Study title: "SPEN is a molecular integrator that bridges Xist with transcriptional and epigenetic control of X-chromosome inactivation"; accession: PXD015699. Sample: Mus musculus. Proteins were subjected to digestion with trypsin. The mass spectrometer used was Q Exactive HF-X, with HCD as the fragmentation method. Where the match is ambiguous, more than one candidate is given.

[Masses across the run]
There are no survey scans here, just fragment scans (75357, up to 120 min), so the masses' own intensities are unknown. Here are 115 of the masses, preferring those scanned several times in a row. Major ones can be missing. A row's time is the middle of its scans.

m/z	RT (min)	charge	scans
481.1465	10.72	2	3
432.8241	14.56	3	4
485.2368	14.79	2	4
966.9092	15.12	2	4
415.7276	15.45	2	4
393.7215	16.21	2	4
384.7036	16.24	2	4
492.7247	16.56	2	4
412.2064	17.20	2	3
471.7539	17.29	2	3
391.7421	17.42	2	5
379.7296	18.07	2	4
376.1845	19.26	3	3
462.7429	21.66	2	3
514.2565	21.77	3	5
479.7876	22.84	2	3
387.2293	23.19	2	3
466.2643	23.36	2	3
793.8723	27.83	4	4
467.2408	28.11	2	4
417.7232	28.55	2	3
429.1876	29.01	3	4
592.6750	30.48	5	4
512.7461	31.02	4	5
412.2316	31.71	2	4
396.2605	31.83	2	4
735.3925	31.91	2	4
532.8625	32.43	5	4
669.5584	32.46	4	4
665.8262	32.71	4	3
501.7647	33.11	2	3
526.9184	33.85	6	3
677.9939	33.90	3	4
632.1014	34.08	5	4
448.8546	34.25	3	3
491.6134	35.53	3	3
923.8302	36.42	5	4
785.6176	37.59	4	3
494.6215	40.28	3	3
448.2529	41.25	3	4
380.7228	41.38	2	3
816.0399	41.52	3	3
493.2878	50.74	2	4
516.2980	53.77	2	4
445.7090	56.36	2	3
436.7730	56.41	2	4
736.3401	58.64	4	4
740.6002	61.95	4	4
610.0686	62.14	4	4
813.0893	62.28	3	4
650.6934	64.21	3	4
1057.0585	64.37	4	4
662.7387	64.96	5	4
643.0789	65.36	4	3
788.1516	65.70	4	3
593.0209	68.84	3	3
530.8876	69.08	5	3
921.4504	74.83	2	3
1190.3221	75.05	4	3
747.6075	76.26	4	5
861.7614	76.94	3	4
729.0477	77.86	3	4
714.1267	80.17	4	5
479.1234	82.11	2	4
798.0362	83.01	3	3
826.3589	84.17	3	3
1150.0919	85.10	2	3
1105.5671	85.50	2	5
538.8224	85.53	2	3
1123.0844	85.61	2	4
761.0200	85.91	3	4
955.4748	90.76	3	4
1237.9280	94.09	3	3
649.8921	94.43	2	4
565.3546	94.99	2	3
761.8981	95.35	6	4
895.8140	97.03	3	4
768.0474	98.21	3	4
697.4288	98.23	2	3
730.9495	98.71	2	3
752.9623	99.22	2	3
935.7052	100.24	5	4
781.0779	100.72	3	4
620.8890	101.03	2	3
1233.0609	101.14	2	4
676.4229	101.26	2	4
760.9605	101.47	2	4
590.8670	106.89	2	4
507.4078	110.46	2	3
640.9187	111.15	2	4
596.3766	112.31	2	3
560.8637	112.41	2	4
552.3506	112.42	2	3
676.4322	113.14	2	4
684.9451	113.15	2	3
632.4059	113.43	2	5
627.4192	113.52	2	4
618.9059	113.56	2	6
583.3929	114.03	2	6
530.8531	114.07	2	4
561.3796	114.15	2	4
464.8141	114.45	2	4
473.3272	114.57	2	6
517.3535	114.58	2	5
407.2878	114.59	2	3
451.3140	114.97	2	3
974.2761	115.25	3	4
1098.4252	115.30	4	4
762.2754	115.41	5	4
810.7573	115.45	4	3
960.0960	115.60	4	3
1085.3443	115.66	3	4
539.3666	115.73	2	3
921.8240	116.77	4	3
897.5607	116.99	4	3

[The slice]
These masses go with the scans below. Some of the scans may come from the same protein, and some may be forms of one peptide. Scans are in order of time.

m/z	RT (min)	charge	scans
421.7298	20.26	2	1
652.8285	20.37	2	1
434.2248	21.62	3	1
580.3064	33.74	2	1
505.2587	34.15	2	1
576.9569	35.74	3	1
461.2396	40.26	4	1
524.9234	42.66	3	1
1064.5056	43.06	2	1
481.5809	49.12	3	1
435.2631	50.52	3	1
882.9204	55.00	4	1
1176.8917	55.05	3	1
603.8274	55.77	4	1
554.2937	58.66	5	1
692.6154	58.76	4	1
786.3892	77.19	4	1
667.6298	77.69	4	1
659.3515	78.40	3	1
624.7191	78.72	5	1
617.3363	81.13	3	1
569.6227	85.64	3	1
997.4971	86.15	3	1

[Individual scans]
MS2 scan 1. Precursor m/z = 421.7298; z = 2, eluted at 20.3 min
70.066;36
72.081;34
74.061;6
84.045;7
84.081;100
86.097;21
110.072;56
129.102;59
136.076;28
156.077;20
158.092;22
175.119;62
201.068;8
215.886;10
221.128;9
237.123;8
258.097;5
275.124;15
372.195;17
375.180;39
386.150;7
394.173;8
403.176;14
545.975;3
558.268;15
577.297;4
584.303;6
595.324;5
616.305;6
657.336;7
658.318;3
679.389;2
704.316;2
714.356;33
Ions assigned: 175.119 -> y1 +R, 558.268 -> y4 +YYG, 657.336 -> y5 +V, 714.356 -> y6 +G, 158.092 -> y1-NH3, 72.081 -> imm(V), 84.081 -> imm(K-NH3), 136.076 -> imm(Y)
Likeliest peptide: KGVYYGR
Est. probability: 95%
Protein: Ribosomal oxygenase 2 (Riox2, Q8CD15)

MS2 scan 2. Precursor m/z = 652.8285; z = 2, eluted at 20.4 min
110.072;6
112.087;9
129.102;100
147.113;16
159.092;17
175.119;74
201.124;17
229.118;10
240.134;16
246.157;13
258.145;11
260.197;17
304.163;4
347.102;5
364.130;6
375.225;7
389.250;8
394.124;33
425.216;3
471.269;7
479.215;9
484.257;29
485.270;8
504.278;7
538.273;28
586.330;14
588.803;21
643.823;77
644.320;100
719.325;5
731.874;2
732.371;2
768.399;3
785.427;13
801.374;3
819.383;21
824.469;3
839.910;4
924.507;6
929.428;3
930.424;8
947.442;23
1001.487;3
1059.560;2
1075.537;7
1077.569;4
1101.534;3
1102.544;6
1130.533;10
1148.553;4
Ions assigned: 175.119 -> y1 +R, 389.250 -> y3 +TI, 504.278 -> y4 +D, 819.383 -> y7 +EAD, 947.442 -> y8 +Q, 1075.537 -> y9 +K, 538.273 -> y9++, 229.118 -> b2 +VE, 485.270 -> b4 +KQ, 801.374 -> y7-H2O, 929.428 -> y8-H2O, 930.424 -> y8-NH3, 201.124 -> a2, 112.087 -> imm(R-NH3)
Likeliest peptide: VEKQEADDTIR picked at isotope +1
Est. probability: 99%
Protein: Nibrin (Nbn, Q9R207)

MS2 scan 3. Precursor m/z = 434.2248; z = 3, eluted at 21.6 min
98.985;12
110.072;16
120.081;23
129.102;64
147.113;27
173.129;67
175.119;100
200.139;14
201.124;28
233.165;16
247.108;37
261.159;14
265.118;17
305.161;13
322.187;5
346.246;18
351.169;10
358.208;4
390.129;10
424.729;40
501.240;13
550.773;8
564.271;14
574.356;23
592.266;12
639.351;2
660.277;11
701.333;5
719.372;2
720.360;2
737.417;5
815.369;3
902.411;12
Ions assigned: 175.119 -> y1 +R, 564.271 -> y5, 701.333 -> y6 +H, 351.169 -> y6++, 815.369 -> y7 +N, 902.411 -> y8 +S, 501.240 -> y9++ +V, 550.773 -> y10++ +V, 201.124 -> b2 +SL, 719.372 -> b7-H2O, 720.360 -> b7-NH3, 173.129 -> a2, 110.072 -> imm(H)
Likeliest peptide: SLVVSNHNSTSR
Est. probability: 99%
Protein: Nibrin (Nbn, Q9R207)

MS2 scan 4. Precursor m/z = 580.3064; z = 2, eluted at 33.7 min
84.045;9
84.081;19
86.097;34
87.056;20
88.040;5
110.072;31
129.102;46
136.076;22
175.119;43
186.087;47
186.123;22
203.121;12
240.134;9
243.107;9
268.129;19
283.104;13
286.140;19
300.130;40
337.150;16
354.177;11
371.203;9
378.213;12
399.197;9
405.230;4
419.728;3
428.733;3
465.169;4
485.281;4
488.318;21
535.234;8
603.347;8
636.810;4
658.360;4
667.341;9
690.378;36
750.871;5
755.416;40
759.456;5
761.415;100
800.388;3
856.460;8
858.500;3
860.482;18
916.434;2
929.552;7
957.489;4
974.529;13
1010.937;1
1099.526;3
Ions assigned: 175.119 -> y1 +R, 488.318 -> y4 +TLV, 603.347 -> y5 +D, 690.378 -> y6 +S, 761.415 -> y7 +A, 860.482 -> y8 +V, 974.529 -> y9 +N, 186.087 -> b2 +AN, 300.130 -> b3 +N, 399.197 -> b4 +V, 283.104 -> b3-NH3, 371.203 -> a4, 86.097 -> imm(L/I), 87.056 -> imm(N), 88.040 -> imm(D)
Likeliest peptide: ANNVASDTLVR
Est. probability: 99%
Protein: Nibrin (Nbn, Q9R207)

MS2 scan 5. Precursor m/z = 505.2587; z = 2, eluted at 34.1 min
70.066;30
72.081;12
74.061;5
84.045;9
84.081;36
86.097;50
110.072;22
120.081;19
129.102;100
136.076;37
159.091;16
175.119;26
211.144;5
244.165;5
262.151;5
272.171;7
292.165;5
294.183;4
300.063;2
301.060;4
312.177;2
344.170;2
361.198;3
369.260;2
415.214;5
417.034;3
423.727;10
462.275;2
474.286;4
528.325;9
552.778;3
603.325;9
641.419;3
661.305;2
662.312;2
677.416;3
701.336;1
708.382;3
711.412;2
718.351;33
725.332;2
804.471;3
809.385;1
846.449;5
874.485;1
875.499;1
Ions assigned: 175.119 -> y1 +R, 361.198 -> y2 +W, 474.286 -> y3 +L, 603.325 -> y4 +E, 718.351 -> y5 +D, 846.449 -> y6 +K, 423.727 -> y6++, 292.165 -> b2 +YK, 344.170 -> y2-NH3, 415.214 -> y6-NH3++, 84.045 -> imm(E-H2O), 84.081 -> imm(K-NH3), 86.097 -> imm(L/I), 136.076 -> imm(Y), 159.091 -> imm(W)
Likeliest peptide: YKDELWR
Est. probability: 99%
Protein: Ribosomal oxygenase 2 (Riox2, Q8CD15)

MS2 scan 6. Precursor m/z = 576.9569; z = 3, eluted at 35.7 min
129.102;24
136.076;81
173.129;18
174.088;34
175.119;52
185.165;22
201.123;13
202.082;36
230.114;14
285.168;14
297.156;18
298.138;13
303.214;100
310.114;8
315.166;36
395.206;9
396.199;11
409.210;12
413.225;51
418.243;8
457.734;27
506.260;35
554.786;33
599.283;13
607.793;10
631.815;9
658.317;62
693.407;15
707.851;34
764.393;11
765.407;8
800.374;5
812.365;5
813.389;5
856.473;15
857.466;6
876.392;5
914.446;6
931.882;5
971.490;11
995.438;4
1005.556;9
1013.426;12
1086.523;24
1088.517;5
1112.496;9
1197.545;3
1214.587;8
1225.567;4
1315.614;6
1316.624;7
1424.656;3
Ions assigned: 175.119 -> y1 +R, 303.214 -> y2 +K, 418.243 -> y3 +D, 693.407 -> y5 +FK, 856.473 -> y6 +Y, 971.490 -> y7 +D, 1086.523 -> y8 +D, 1214.587 -> y9 +Q, 607.793 -> y9++, 658.317 -> y10++ +T, 707.851 -> y11++ +V, 764.393 -> y12++ +L, 202.082 -> b2 +NS, 315.166 -> b3 +L, 1197.545 -> y9-NH3, 599.283 -> y9-NH3++, 297.156 -> b3-H2O, 298.138 -> b3-NH3, 174.088 -> a2, 173.129 -> internal-SL-CO, 201.123 -> internal-SL, 230.114 -> internal-TQ, 136.076 -> imm(Y)
Likeliest peptide: NSLVTQDDYFKDKR
Est. probability: 99%
Protein: Deleted in azoospermia-like (Dazl, Q64368)

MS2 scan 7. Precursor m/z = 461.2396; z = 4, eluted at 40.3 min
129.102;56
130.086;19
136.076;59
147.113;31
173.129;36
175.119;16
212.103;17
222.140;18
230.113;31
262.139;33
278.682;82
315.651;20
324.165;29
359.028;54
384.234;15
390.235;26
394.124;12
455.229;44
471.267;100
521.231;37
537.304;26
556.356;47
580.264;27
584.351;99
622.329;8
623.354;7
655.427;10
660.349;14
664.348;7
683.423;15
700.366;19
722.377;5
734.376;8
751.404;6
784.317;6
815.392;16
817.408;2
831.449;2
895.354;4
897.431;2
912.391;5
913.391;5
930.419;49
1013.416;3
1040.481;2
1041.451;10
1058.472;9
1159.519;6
Ions assigned: 147.113 -> y1 +K, 262.139 -> y2 +D, 390.235 -> y3 +K, 537.304 -> y4 +F, 700.366 -> y5 +Y, 815.392 -> y6 +D, 930.419 -> y7 +D, 1058.472 -> y8 +Q, 1159.519 -> y9 +T, 580.264 -> y9++, 384.234 -> b3 +LRN, 471.267 -> b4 +S, 584.351 -> b5 +L, 683.423 -> b6 +V, 129.102 -> y1-H2O, 130.086 -> y1-NH3, 913.391 -> y7-NH3, 1041.451 -> y8-NH3, 521.231 -> y8-NH3++, 556.356 -> a5, 655.427 -> a6, 212.103 -> internal-TQ-H2O, 230.113 -> internal-TQ, 394.124 -> internal-DDY, 136.076 -> imm(Y)
Likeliest peptide: LRNSLVTQDDYFKDK
Est. probability: 99%
Protein: Deleted in azoospermia-like (Dazl, Q64368)

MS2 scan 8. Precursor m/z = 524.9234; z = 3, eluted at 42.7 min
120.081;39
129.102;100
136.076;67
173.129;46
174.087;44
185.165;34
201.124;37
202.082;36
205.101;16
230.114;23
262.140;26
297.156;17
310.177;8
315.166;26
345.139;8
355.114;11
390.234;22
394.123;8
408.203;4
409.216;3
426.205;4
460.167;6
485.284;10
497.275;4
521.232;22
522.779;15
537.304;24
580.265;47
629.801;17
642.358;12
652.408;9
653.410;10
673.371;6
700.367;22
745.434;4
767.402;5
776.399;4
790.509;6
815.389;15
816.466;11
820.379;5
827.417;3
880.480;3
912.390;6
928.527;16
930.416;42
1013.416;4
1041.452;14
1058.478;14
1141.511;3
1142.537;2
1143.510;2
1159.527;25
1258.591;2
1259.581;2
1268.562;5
Compared with scan 6, this peptide measures about 156.10 Da lighter. Recurring here: scan 6's b2 and b3. Moved by the same mass: scan 6's y3 to 262.140 (y2 here), y5 to 537.304 (y4 here), y6 to 700.367 (y5 here), y7 to 815.389 (y6 here), y8 to 930.416 (y7 here).
Ions assigned: 262.140 -> y2 +DK, 390.234 -> y3 +K, 537.304 -> y4 +F, 700.367 -> y5 +Y, 815.389 -> y6 +D, 408.203 -> y6++, 930.416 -> y7 +D, 1058.478 -> y8 +Q, 1159.527 -> y9 +T, 580.265 -> y9++, 1258.591 -> y10 +V, 629.801 -> y10++, 202.082 -> b2 +NS, 315.166 -> b3 +L, 129.102 -> y1-H2O, 1041.452 -> y8-NH3, 521.232 -> y8-NH3++, 1141.511 -> y9-H2O, 297.156 -> b3-H2O, 497.275 -> b5-H2O, 174.087 -> a2, 173.129 -> internal-SL-CO, 201.124 -> internal-SL, 230.114 -> internal-TQ, 345.139 -> internal-TQD, 394.123 -> internal-DDY, 460.167 -> internal-TQDD, 120.081 -> imm(F), 136.076 -> imm(Y)
Likeliest peptide: NSLVTQDDYFKDK
Est. probability: 99%
Protein: Deleted in azoospermia-like (Dazl, Q64368)

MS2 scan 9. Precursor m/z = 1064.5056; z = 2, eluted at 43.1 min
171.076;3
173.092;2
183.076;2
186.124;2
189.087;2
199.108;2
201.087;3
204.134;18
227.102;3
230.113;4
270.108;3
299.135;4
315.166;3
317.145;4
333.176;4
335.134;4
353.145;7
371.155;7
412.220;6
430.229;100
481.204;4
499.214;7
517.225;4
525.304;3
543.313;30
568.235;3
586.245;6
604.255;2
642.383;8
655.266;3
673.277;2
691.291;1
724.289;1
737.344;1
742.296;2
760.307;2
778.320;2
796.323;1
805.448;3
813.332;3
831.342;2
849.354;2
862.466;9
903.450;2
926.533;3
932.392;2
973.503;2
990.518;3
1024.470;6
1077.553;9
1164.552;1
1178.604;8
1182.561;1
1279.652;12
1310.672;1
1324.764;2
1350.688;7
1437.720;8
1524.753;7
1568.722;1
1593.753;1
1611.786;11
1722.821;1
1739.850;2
Ions assigned: 204.134 -> y2 +GK, 333.176 -> y3 +E, 430.229 -> y4 +P, 543.313 -> y5 +L, 642.383 -> y6 +V, 805.448 -> y7 +Y, 862.466 -> y8 +G, 990.518 -> y9 +Q, 1077.553 -> y10 +S, 1178.604 -> y11 +T, 1279.652 -> y12 +T, 1350.688 -> y13 +A, 1437.720 -> y14 +S, 1524.753 -> y15 +S, 1611.786 -> y16 +S, 1739.850 -> y17 +Q, 201.087 -> b2 +EA, 517.225 -> b5 +STQ, 604.255 -> b6 +S, 691.291 -> b7 +S, 778.320 -> b8 +S, 849.354 -> b9 +A, 186.124 -> y2-H2O, 315.166 -> y3-H2O, 412.220 -> y4-H2O, 525.304 -> y5-H2O, 973.503 -> y9-NH3, 1722.821 -> y17-NH3, 183.076 -> b2-H2O, 270.108 -> b3-H2O, 371.155 -> b4-H2O, 499.214 -> b5-H2O, 586.245 -> b6-H2O, 673.277 -> b7-H2O, 760.307 -> b8-H2O, 831.342 -> b9-H2O, 932.392 -> b10-H2O, 173.092 -> a2, 171.076 -> internal-ST-H2O, 189.087 -> internal-ST, 199.108 -> internal-PE-CO, 227.102 -> internal-PE, 230.113 -> internal-TQ, 299.135 -> internal-STQ-H2O, 317.145 -> internal-STQ
Likeliest peptide: EASTQSSSATTSQGYVLPEGK
Est. probability: 99%
Protein: Deleted in azoospermia-like (Dazl, Q64368)

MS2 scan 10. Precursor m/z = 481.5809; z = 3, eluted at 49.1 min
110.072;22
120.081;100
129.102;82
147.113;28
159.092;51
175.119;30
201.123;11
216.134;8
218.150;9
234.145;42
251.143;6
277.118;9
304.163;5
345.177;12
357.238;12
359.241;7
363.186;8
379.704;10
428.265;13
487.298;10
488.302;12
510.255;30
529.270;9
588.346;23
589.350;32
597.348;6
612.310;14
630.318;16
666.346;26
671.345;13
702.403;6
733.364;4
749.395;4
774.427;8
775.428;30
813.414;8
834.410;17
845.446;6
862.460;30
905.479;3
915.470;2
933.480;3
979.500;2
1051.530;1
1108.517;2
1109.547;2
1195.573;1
Ions assigned: 147.113 -> y1 +K, 234.145 -> y2 +S, 363.186 -> y3 +E, 510.255 -> y4 +F, 666.346 -> y6 +GV, 813.414 -> y7 +F, 671.345 -> y12++, 529.270 -> b5, 630.318 -> b6 +T, 834.410 -> b8 +FG, 933.480 -> b9 +V, 129.102 -> y1-H2O, 216.134 -> y2-H2O, 345.177 -> y3-H2O, 612.310 -> b6-H2O, 915.470 -> b9-H2O, 905.479 -> a9, 201.123 -> internal-VT, 277.118 -> internal-FE, 304.163 -> internal-FGV, 120.081 -> imm(F)
Likeliest peptide: TGDRVTFGVFESK
Est. probability: 99%
Protein: Nibrin (Nbn, Q9R207)

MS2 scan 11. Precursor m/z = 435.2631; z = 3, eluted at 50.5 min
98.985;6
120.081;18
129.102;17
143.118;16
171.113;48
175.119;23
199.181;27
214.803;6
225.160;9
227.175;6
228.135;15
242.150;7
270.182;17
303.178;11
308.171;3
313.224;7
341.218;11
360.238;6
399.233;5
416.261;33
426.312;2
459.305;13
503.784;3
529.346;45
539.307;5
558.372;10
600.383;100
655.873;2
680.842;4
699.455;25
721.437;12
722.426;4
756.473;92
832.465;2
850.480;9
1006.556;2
Ions assigned: 360.238 -> y3 +GRK, 459.305 -> y4 +V, 558.372 -> y5 +V, 721.437 -> y6 +Y, 850.480 -> y7 +E, 1006.556 -> y9 +GV, 503.784 -> y9++, 539.307 -> y10++ +A, 227.175 -> b2 +LL, 129.102 -> y1-H2O, 832.465 -> y7-H2O, 199.181 -> a2
Likeliest peptide: LLAGVEYVVGRK
Est. probability: 99%
Protein: Nibrin (Nbn, Q9R207)
Likely also present: IGVAILQR (2+), giving 171.113 -> b2, 175.119 -> y1, 270.182 -> b3, 303.178 -> y2, 341.218 -> b4, 416.261 -> y3, 529.346 -> y4, 600.383 -> y5, 699.455 -> y6, 756.473 -> y7

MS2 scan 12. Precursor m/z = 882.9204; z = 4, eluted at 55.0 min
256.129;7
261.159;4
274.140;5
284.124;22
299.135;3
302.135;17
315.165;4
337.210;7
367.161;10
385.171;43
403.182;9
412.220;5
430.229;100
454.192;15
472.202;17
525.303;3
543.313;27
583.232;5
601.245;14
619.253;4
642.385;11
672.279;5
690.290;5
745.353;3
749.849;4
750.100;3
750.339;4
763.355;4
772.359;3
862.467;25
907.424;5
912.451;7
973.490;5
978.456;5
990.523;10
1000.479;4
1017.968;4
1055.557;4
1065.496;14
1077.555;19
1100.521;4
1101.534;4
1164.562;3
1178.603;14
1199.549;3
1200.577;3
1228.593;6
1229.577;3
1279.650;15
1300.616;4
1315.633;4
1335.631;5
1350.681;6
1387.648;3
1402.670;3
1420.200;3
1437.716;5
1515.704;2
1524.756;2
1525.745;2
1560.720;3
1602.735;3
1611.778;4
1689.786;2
Compared with scan 9, the neutral mass is about 1400.66 Da heavier. Shared peaks include that scan's y9, y10, y11, y12, y13, y14, y15 and y16.
Ions assigned: 430.229 -> y4, 543.313 -> y5 +L, 642.385 -> y6 +V, 862.467 -> y8 +GY, 990.523 -> y9 +Q, 1077.555 -> y10 +S, 1178.603 -> y11 +T, 1279.650 -> y12 +T, 1350.681 -> y13 +A, 1437.716 -> y14 +S, 1524.756 -> y15 +S, 1611.778 -> y16 +S, 1420.200 -> y28++, 302.135 -> b3 +(+42.01)-SAT, 403.182 -> b4 +T, 619.253 -> b6 +SE, 690.290 -> b7 +A, 315.165 -> y3-H2O, 412.220 -> y4-H2O, 525.303 -> y5-H2O, 973.490 -> y9-NH3, 284.124 -> b3-H2O, 385.171 -> b4-H2O, 472.202 -> b5-H2O, 601.245 -> b6-H2O, 672.279 -> b7-H2O, 274.140 -> a3, 299.135 -> internal-PNS
Likeliest peptide: (+42.01)-SATTSEAPNSAVSREASTQSSSATTSQGYVLPEGK
Est. probability: 90%
Protein: Deleted in azoospermia-like (Dazl, Q64368)

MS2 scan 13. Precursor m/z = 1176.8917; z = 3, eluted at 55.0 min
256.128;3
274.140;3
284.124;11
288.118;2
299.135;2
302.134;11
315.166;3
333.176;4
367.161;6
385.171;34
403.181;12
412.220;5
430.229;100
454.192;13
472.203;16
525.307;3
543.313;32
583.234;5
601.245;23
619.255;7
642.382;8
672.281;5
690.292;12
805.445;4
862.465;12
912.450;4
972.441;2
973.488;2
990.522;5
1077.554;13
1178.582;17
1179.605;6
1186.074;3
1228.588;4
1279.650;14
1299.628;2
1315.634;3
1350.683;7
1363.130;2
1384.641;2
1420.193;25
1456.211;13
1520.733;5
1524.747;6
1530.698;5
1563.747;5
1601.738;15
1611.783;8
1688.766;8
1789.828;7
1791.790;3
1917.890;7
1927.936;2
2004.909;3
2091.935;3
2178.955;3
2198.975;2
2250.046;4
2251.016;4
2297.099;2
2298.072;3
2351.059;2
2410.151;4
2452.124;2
Same neutral mass as scan 12, in a different charge state and at about the same time. Shared peaks include scan 12's y8, y9, y10, y12, y13, y15, y16 and y28++.
Ions assigned: 333.176 -> y3 +EGK, 430.229 -> y4 +P, 543.313 -> y5 +L, 642.382 -> y6 +V, 805.445 -> y7 +Y, 862.465 -> y8 +G, 990.522 -> y9 +Q, 1077.554 -> y10 +S, 1279.650 -> y12 +TT, 1350.683 -> y13 +A, 1524.747 -> y15 +SS, 1611.783 -> y16 +S, 1927.936 -> y19 +STQ, 1186.074 -> y23++, 1420.193 -> y28++, 1563.747 -> y31++ +SEA, 302.134 -> b3 +(+42.01)-SAT, 403.181 -> b4 +T, 619.255 -> b6 +SE, 690.292 -> b7 +A, 1530.698 -> b15, 1601.738 -> b16 +A, 1688.766 -> b17 +S, 1789.828 -> b18 +T, 1917.890 -> b19 +Q, 2004.909 -> b20 +S, 2091.935 -> b21 +S, 2178.955 -> b22 +S, 2351.059 -> b24 +AT, 2452.124 -> b25 +T, 315.166 -> y3-H2O, 412.220 -> y4-H2O, 525.307 -> y5-H2O, 973.488 -> y9-NH3, 284.124 -> b3-H2O, 385.171 -> b4-H2O, 472.203 -> b5-H2O, 601.245 -> b6-H2O, 672.281 -> b7-H2O, 1384.641 -> b14-NH3, 274.140 -> a3, 288.118 -> internal-SEA, 299.135 -> internal-PNS
Likeliest peptide: (+42.01)-SATTSEAPNSAVSREASTQSSSATTSQGYVLPEGK
Est. probability: 99%
Protein: Deleted in azoospermia-like (Dazl, Q64368)

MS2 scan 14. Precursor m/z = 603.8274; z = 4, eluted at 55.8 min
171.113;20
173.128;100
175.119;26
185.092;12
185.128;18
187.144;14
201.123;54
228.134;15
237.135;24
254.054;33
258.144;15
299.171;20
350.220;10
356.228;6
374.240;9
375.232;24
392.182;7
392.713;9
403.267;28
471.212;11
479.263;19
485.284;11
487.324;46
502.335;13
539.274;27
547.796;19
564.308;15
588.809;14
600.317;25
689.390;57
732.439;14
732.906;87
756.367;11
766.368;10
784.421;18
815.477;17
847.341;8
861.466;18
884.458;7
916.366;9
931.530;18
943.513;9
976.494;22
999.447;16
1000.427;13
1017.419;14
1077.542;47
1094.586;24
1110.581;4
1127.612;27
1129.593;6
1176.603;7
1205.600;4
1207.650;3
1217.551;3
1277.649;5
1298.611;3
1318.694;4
Ions assigned: 175.119 -> y1 +R, 375.232 -> y3 +VT, 815.477 -> y7, 1127.612 -> y10 +PSQ, 564.308 -> y10++, 171.113 -> b2 +GL, 299.171 -> b3 +Q, 1110.581 -> y10-NH3
Likeliest peptide: GLQVGQTSTATIQPSQQAQIVTR
Est. probability: 90%
Protein: TOX high mobility group box family member 4 (Tox4, Q8BU11)
Likely also present: WFHFNDSTVTVTDEETVGKAK (4+), giving 403.267 -> y4, 471.212 -> b3, 502.335 -> y5, 861.466 -> y8, 976.494 -> y9, 1077.542 -> y10, 1176.603 -> y11

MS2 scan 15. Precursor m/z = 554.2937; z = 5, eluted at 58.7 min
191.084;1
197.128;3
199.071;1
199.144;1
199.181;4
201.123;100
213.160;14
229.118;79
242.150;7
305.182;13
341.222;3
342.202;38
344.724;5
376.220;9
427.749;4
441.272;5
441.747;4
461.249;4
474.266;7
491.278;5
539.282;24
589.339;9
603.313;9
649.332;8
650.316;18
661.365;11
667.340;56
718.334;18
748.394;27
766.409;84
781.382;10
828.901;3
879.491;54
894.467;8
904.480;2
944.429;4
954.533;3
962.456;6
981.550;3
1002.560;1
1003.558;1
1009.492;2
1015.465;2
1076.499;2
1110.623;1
Ions assigned: 474.266 -> y4, 603.313 -> y5 +E, 718.334 -> y6 +D, 962.456 -> y8 +PF, 1076.499 -> y9 +N, 242.150 -> b2 +LQ, 441.747 -> b7++, 981.550 -> b8 +V, 491.278 -> b8++, 828.901 -> y15-NH3++, 589.339 -> b10-H2O++
Likeliest peptide: LQFKDHIVLTVGPDKNPFDEAQQK
Est. probability: 90%
Protein: Ribosomal oxygenase 2 (Riox2, Q8CD15)

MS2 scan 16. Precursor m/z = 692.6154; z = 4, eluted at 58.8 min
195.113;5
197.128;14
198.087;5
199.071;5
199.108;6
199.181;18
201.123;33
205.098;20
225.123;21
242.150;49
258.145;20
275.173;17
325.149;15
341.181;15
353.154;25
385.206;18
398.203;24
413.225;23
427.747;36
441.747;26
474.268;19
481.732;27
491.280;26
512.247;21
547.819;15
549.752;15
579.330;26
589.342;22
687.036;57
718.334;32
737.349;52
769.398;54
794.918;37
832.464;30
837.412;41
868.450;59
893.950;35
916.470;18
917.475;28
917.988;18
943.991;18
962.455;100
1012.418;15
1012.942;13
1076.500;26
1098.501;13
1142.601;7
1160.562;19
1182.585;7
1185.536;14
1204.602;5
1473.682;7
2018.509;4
The same neutral mass as scan 15, at another charge and at about the same time. The peaks in common include scan 15's b2, b7++, b8++, y4, y6, y8 and y9.
Ions assigned: 275.173 -> y2 +QK, 474.268 -> y4 +AQ, 718.334 -> y6 +DE, 962.455 -> y8 +PF, 481.732 -> y8++, 1076.500 -> y9 +N, 1204.602 -> y10 +K, 1473.682 -> y13 +GPD, 737.349 -> y13++, 837.412 -> y15++ +TV, 893.950 -> y16++ +L, 242.150 -> b2 +LQ, 769.398 -> b6, 385.206 -> b6++, 441.747 -> b7++ +I, 491.280 -> b8++ +V, 547.819 -> b9++ +L, 258.145 -> y2-NH3, 225.123 -> b2-NH3, 589.342 -> b10-H2O++, 201.123 -> internal-TV, 341.181 -> internal-PDK, 398.203 -> internal-GPDK
Likeliest peptide: LQFKDHIVLTVGPDKNPFDEAQQK
Est. probability: 99%
Protein: Ribosomal oxygenase 2 (Riox2, Q8CD15)

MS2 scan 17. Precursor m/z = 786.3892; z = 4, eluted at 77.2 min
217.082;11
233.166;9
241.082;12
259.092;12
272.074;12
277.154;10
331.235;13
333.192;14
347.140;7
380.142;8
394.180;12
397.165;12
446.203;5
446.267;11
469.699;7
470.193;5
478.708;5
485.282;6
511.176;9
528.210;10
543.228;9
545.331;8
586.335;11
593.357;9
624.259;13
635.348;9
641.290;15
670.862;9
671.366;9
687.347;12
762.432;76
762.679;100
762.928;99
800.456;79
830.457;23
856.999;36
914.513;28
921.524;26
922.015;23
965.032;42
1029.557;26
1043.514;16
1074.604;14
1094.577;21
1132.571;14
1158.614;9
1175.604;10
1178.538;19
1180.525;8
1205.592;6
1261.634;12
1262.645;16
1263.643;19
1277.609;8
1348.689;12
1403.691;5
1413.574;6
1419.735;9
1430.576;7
Ions assigned: 331.235 -> y3 +ALK, 446.267 -> y4 +D, 545.331 -> y5 +V, 800.456 -> y14++, 856.999 -> y15++ +I, 921.524 -> y16++ +E, 965.032 -> y17++ +S, 1029.557 -> y18++ +E, 1158.614 -> y20++ +EE, 687.347 -> y24++++, 397.165 -> b3 +QMH, 528.210 -> b4 +M, 641.290 -> b5 +I, 478.708 -> b8++ +GEE, 543.228 -> b9++ +E, 1430.576 -> b12 +ESE, 380.142 -> b3-NH3, 511.176 -> b4-NH3, 624.259 -> b5-NH3, 469.699 -> b8-H2O++, 470.193 -> b8-NH3++, 1178.538 -> b20-H2O++
Likeliest peptide: QMHMIGEEEESEIFGLRFPLSHVDALK
Est. probability: 99%
Protein: Ribosomal oxygenase 2 (Riox2, Q8CD15)

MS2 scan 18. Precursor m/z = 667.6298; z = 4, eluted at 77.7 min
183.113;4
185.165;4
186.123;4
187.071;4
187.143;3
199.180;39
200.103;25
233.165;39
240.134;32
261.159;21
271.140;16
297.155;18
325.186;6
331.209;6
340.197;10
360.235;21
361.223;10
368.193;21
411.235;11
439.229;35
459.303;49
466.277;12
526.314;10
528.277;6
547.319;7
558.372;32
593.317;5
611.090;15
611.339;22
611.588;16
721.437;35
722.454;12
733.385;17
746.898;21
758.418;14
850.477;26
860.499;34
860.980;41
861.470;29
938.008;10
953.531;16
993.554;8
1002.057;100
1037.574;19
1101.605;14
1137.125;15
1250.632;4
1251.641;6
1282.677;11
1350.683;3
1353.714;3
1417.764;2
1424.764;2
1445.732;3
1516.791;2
Against scan 11, this peptide measures about 1363.72 Da heavier. The peaks in common include scan 11's y3, y4, y5, y6 and y7.
Ions assigned: 360.235 -> y3 +GRK, 459.303 -> y4 +V, 558.372 -> y5 +V, 721.437 -> y6 +Y, 361.223 -> y6++, 850.477 -> y7 +E, 860.499 -> y15++, 953.531 -> y17++ +GE, 1002.057 -> y18++ +P, 1037.574 -> y19++ +A, 1101.605 -> y21++ +GA, 1137.125 -> y22++ +A, 758.418 -> y22+++, 611.090 -> y24++++ +PA, 466.277 -> y8-H2O++, 199.180 -> a2, 187.071 -> internal-GE, 200.103 -> internal-AAG, 240.134 -> internal-PAA, 271.140 -> internal-AAGA, 297.155 -> internal-PAAG, 368.193 -> internal-PAAGA, 439.229 -> internal-PAAGAA, 611.339 -> y24++++ iso1, 611.588 -> y24++++ iso2
Likeliest peptide: LLPAAGAAPGEPYRLLAGVEYVVGRK
Est. probability: 90%
Protein: Nibrin (Nbn, Q9R207)

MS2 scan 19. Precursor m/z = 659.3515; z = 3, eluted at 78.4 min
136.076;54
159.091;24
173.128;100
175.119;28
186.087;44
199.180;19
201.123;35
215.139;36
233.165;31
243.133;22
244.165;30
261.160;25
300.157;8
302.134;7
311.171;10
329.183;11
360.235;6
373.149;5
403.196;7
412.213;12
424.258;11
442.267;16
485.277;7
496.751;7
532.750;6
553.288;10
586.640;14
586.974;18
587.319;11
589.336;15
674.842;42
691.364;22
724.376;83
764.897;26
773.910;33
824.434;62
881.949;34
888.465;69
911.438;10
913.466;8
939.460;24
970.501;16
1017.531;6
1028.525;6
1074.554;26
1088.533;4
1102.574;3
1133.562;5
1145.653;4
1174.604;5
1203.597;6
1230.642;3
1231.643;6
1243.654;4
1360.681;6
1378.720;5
Ions assigned: 175.119 -> y1 +R, 674.842 -> y11++, 724.376 -> y12++ +V, 773.910 -> y13++ +V, 824.434 -> y14++ +T, 888.465 -> y15++ +Q, 201.123 -> b2 +SI, 329.183 -> b3 +Q, 1028.525 -> y8-NH3, 311.171 -> b3-H2O, 173.128 -> a2, 233.165 -> internal-LF-CO, 261.160 -> internal-LF, 442.267 -> internal-IQTV
Likeliest peptide: SIQTVVSCLFNPENRLR
Est. probability: 90%
Protein: Deleted in azoospermia-like (Dazl, Q64368)

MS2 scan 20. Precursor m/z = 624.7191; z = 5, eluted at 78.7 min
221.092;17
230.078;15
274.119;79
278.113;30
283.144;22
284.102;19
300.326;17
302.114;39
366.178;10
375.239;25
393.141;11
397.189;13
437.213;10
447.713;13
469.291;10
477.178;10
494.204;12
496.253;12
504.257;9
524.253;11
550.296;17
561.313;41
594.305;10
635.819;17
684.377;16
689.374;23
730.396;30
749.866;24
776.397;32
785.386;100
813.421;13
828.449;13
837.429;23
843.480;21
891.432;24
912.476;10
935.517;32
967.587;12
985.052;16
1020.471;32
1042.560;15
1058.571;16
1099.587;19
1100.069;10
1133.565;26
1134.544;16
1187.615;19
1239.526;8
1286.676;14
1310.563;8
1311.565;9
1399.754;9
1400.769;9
Ions assigned: 469.291 -> y4, 730.396 -> y6 +NF, 843.480 -> y7 +I, 1058.571 -> y9 +SQ, 1187.615 -> y10 +E, 594.305 -> y10++, 1286.676 -> y11 +V, 1399.754 -> y12 +I, 828.449 -> y14++ +QK, 935.517 -> y16++ +DV, 985.052 -> y17++ +V, 1042.560 -> y18++ +D, 1099.587 -> y19++ +N, 221.092 -> b2 +GY, 278.113 -> b3 +G, 524.253 -> b5 +FV, 496.253 -> a5, 393.141 -> internal-YND, 1400.769 -> y12 iso1
Likeliest peptide: GYGFVSFYNDVDVQKIVESQINFHGKK picked at isotope +1
Est. probability: 98%
Protein: Deleted in azoospermia-like (Dazl, Q64368)

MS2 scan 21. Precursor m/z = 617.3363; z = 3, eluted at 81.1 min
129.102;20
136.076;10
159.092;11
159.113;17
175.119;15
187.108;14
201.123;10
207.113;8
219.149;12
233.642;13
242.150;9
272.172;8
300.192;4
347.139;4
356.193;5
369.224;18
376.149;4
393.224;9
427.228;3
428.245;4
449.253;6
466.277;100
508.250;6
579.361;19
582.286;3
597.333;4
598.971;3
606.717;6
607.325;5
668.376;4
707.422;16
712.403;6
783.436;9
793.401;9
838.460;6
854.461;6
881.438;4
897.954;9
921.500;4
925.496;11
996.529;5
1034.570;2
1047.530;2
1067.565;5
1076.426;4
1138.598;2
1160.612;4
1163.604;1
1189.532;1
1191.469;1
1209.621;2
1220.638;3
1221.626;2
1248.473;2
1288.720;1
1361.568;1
Ions assigned: 175.119 -> y1 +R, 272.172 -> y2 +P, 369.224 -> y3 +P, 466.277 -> y4 +P, 233.642 -> y4++, 579.361 -> y5 +L, 707.422 -> y6 +Q, 838.460 -> y7 +M, 996.529 -> y9 +AS, 1067.565 -> y10 +A, 1138.598 -> y11 +A, 187.108 -> b2 +SV, 300.192 -> b3 +L, 712.403 -> b8, 783.436 -> b9 +A, 449.253 -> y4-NH3, 159.113 -> a2, 925.496 -> precursor++, 242.150 -> internal-LQ, 347.139 -> internal-SMQ
Likeliest peptide: SVLQAAAAAAASMQLPPPR
Est. probability: 99%
Protein: TOX high mobility group box family member 4 (Tox4, Q8BU11)
Likely also present: FSGDLDDQTCREDLHFLFSNHGEIKWVDFAR (6+), giving 393.224 -> y3, 508.250 -> y4, 793.401 -> y6, 921.500 -> y7, 1220.638 -> y10

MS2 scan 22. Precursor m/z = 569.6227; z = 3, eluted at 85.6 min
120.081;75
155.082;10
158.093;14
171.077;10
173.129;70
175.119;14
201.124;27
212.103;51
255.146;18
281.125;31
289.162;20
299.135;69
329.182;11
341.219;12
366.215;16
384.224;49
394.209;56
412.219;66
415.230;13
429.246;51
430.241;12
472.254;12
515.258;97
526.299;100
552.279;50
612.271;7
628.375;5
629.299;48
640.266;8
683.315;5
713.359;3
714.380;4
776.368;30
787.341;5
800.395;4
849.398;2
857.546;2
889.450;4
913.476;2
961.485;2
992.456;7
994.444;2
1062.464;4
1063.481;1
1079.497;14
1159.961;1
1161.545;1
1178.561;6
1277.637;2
Relative to scan 19, the neutral mass is about 269.19 Da lighter. The peaks in common include scan 19's b2, b3 and y1.
Ions assigned: 175.119 -> y1 +R, 289.162 -> y2 +N, 515.258 -> y4 +PE, 629.299 -> y5 +N, 776.368 -> y6 +F, 889.450 -> y7 +L, 992.456 -> y8 +C, 1079.497 -> y9 +S, 1178.561 -> y10 +V, 1277.637 -> y11 +V, 201.124 -> b2 +SI, 329.182 -> b3 +Q, 628.375 -> b6 +TVV, 158.093 -> y1-NH3, 612.271 -> y5-NH3, 1062.464 -> y9-NH3, 1161.545 -> y10-NH3, 412.219 -> b4-H2O, 800.395 -> b8-H2O, 913.476 -> b9-H2O, 173.129 -> a2, 212.103 -> internal-NP, 472.254 -> internal-LFNP, 120.081 -> imm(F)
Likeliest peptide: SIQTVVSCLFNPENR
Est. probability: 99%
Protein: Deleted in azoospermia-like (Dazl, Q64368)

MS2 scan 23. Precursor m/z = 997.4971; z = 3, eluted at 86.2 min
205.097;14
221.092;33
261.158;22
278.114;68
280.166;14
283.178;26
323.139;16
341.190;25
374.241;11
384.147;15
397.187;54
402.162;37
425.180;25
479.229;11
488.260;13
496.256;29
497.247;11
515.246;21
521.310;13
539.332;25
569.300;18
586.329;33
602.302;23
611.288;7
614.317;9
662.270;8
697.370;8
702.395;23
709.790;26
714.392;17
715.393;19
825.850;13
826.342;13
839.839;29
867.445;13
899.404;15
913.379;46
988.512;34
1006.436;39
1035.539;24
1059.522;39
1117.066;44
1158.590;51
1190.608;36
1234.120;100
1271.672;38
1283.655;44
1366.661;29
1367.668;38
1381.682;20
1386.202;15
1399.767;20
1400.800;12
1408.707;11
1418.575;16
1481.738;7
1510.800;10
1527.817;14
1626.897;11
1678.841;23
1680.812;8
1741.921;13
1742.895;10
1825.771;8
Ions assigned: 341.190 -> y3 +HGK, 488.260 -> y4 +F, 602.302 -> y5 +N, 715.393 -> y6 +I, 1059.522 -> y9 +ESQ, 1158.590 -> y10 +V, 1271.672 -> y11 +I, 1399.767 -> y12 +K, 1527.817 -> y13 +Q, 1626.897 -> y14 +V, 1741.921 -> y15 +D, 1035.539 -> y18++ +NDV, 1117.066 -> y19++ +Y, 1190.608 -> y20++ +F, 1234.120 -> y21++ +S, 1283.655 -> y22++ +V, 221.092 -> b2 +GY, 278.114 -> b3 +G, 425.180 -> b4 +F, 611.288 -> b6 +VS, 1510.800 -> y13-NH3, 397.187 -> a4, 205.097 -> internal-GF
Likeliest peptide: GYGFVSFYNDVDVQKIVESQINFHGK
Est. probability: 99%
Protein: Deleted in azoospermia-like (Dazl, Q64368)

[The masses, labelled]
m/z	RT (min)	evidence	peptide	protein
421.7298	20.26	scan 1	KGVYYGR	Riox2
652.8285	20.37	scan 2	VEKQEADDTIR picked at isotope +1	Nbn
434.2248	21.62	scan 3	SLVVSNHNSTSR	Nbn
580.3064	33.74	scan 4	ANNVASDTLVR	Nbn
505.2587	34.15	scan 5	YKDELWR	Riox2
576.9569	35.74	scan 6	NSLVTQDDYFKDKR	Dazl
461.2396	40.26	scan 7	LRNSLVTQDDYFKDK	Dazl
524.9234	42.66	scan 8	NSLVTQDDYFKDK	Dazl
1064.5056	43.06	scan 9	EASTQSSSATTSQGYVLPEGK	Dazl
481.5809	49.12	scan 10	TGDRVTFGVFESK	Nbn
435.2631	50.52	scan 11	LLAGVEYVVGRK	Nbn
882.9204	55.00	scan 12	(+42.01)-SATTSEAPNSAVSREASTQSSSATTSQGYVLPEGK	Dazl
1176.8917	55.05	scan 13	(+42.01)-SATTSEAPNSAVSREASTQSSSATTSQGYVLPEGK	Dazl
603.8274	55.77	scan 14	GLQVGQTSTATIQPSQQAQIVTR	Tox4
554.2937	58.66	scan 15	LQFKDHIVLTVGPDKNPFDEAQQK	Riox2
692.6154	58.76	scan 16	LQFKDHIVLTVGPDKNPFDEAQQK	Riox2
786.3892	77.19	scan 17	QMHMIGEEEESEIFGLRFPLSHVDALK	Riox2
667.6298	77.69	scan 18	LLPAAGAAPGEPYRLLAGVEYVVGRK	Nbn
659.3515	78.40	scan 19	SIQTVVSCLFNPENRLR	Dazl
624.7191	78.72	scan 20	GYGFVSFYNDVDVQKIVESQINFHGKK picked at isotope +1	Dazl
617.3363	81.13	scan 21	SVLQAAAAAAASMQLPPPR	Tox4
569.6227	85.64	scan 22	SIQTVVSCLFNPENR	Dazl
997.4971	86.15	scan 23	GYGFVSFYNDVDVQKIVESQINFHGK	Dazl

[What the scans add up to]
- Scans 1, 5, 15, 16 and 17: 4 peptides of Ribosomal oxygenase 2 (Riox2, Q8CD15). These scans cover residues 92-98, 143-149, 366-389 and 402-428 of its 465 residues.
- Scans 2, 3, 4, 10, 11 and 18: 6 peptides of Nibrin (Nbn, Q9R207). These scans cover residues 4-29, 93-105, 414-424, 578-588 and 659-670 of its 751 residues.
- Scans 6, 7, 8, 9, 12, 13, 19, 20, 22 and 23: 9 peptides of Deleted in azoospermia-like (Dazl, Q64368). These scans cover residues 2-36, 81-107 and 251-281 of its 298 residues.
- Scans 14 and 21: 2 peptides of TOX high mobility group box family member 4 (Tox4, Q8BU11). These scans cover residues 399-440 of its 619 residues.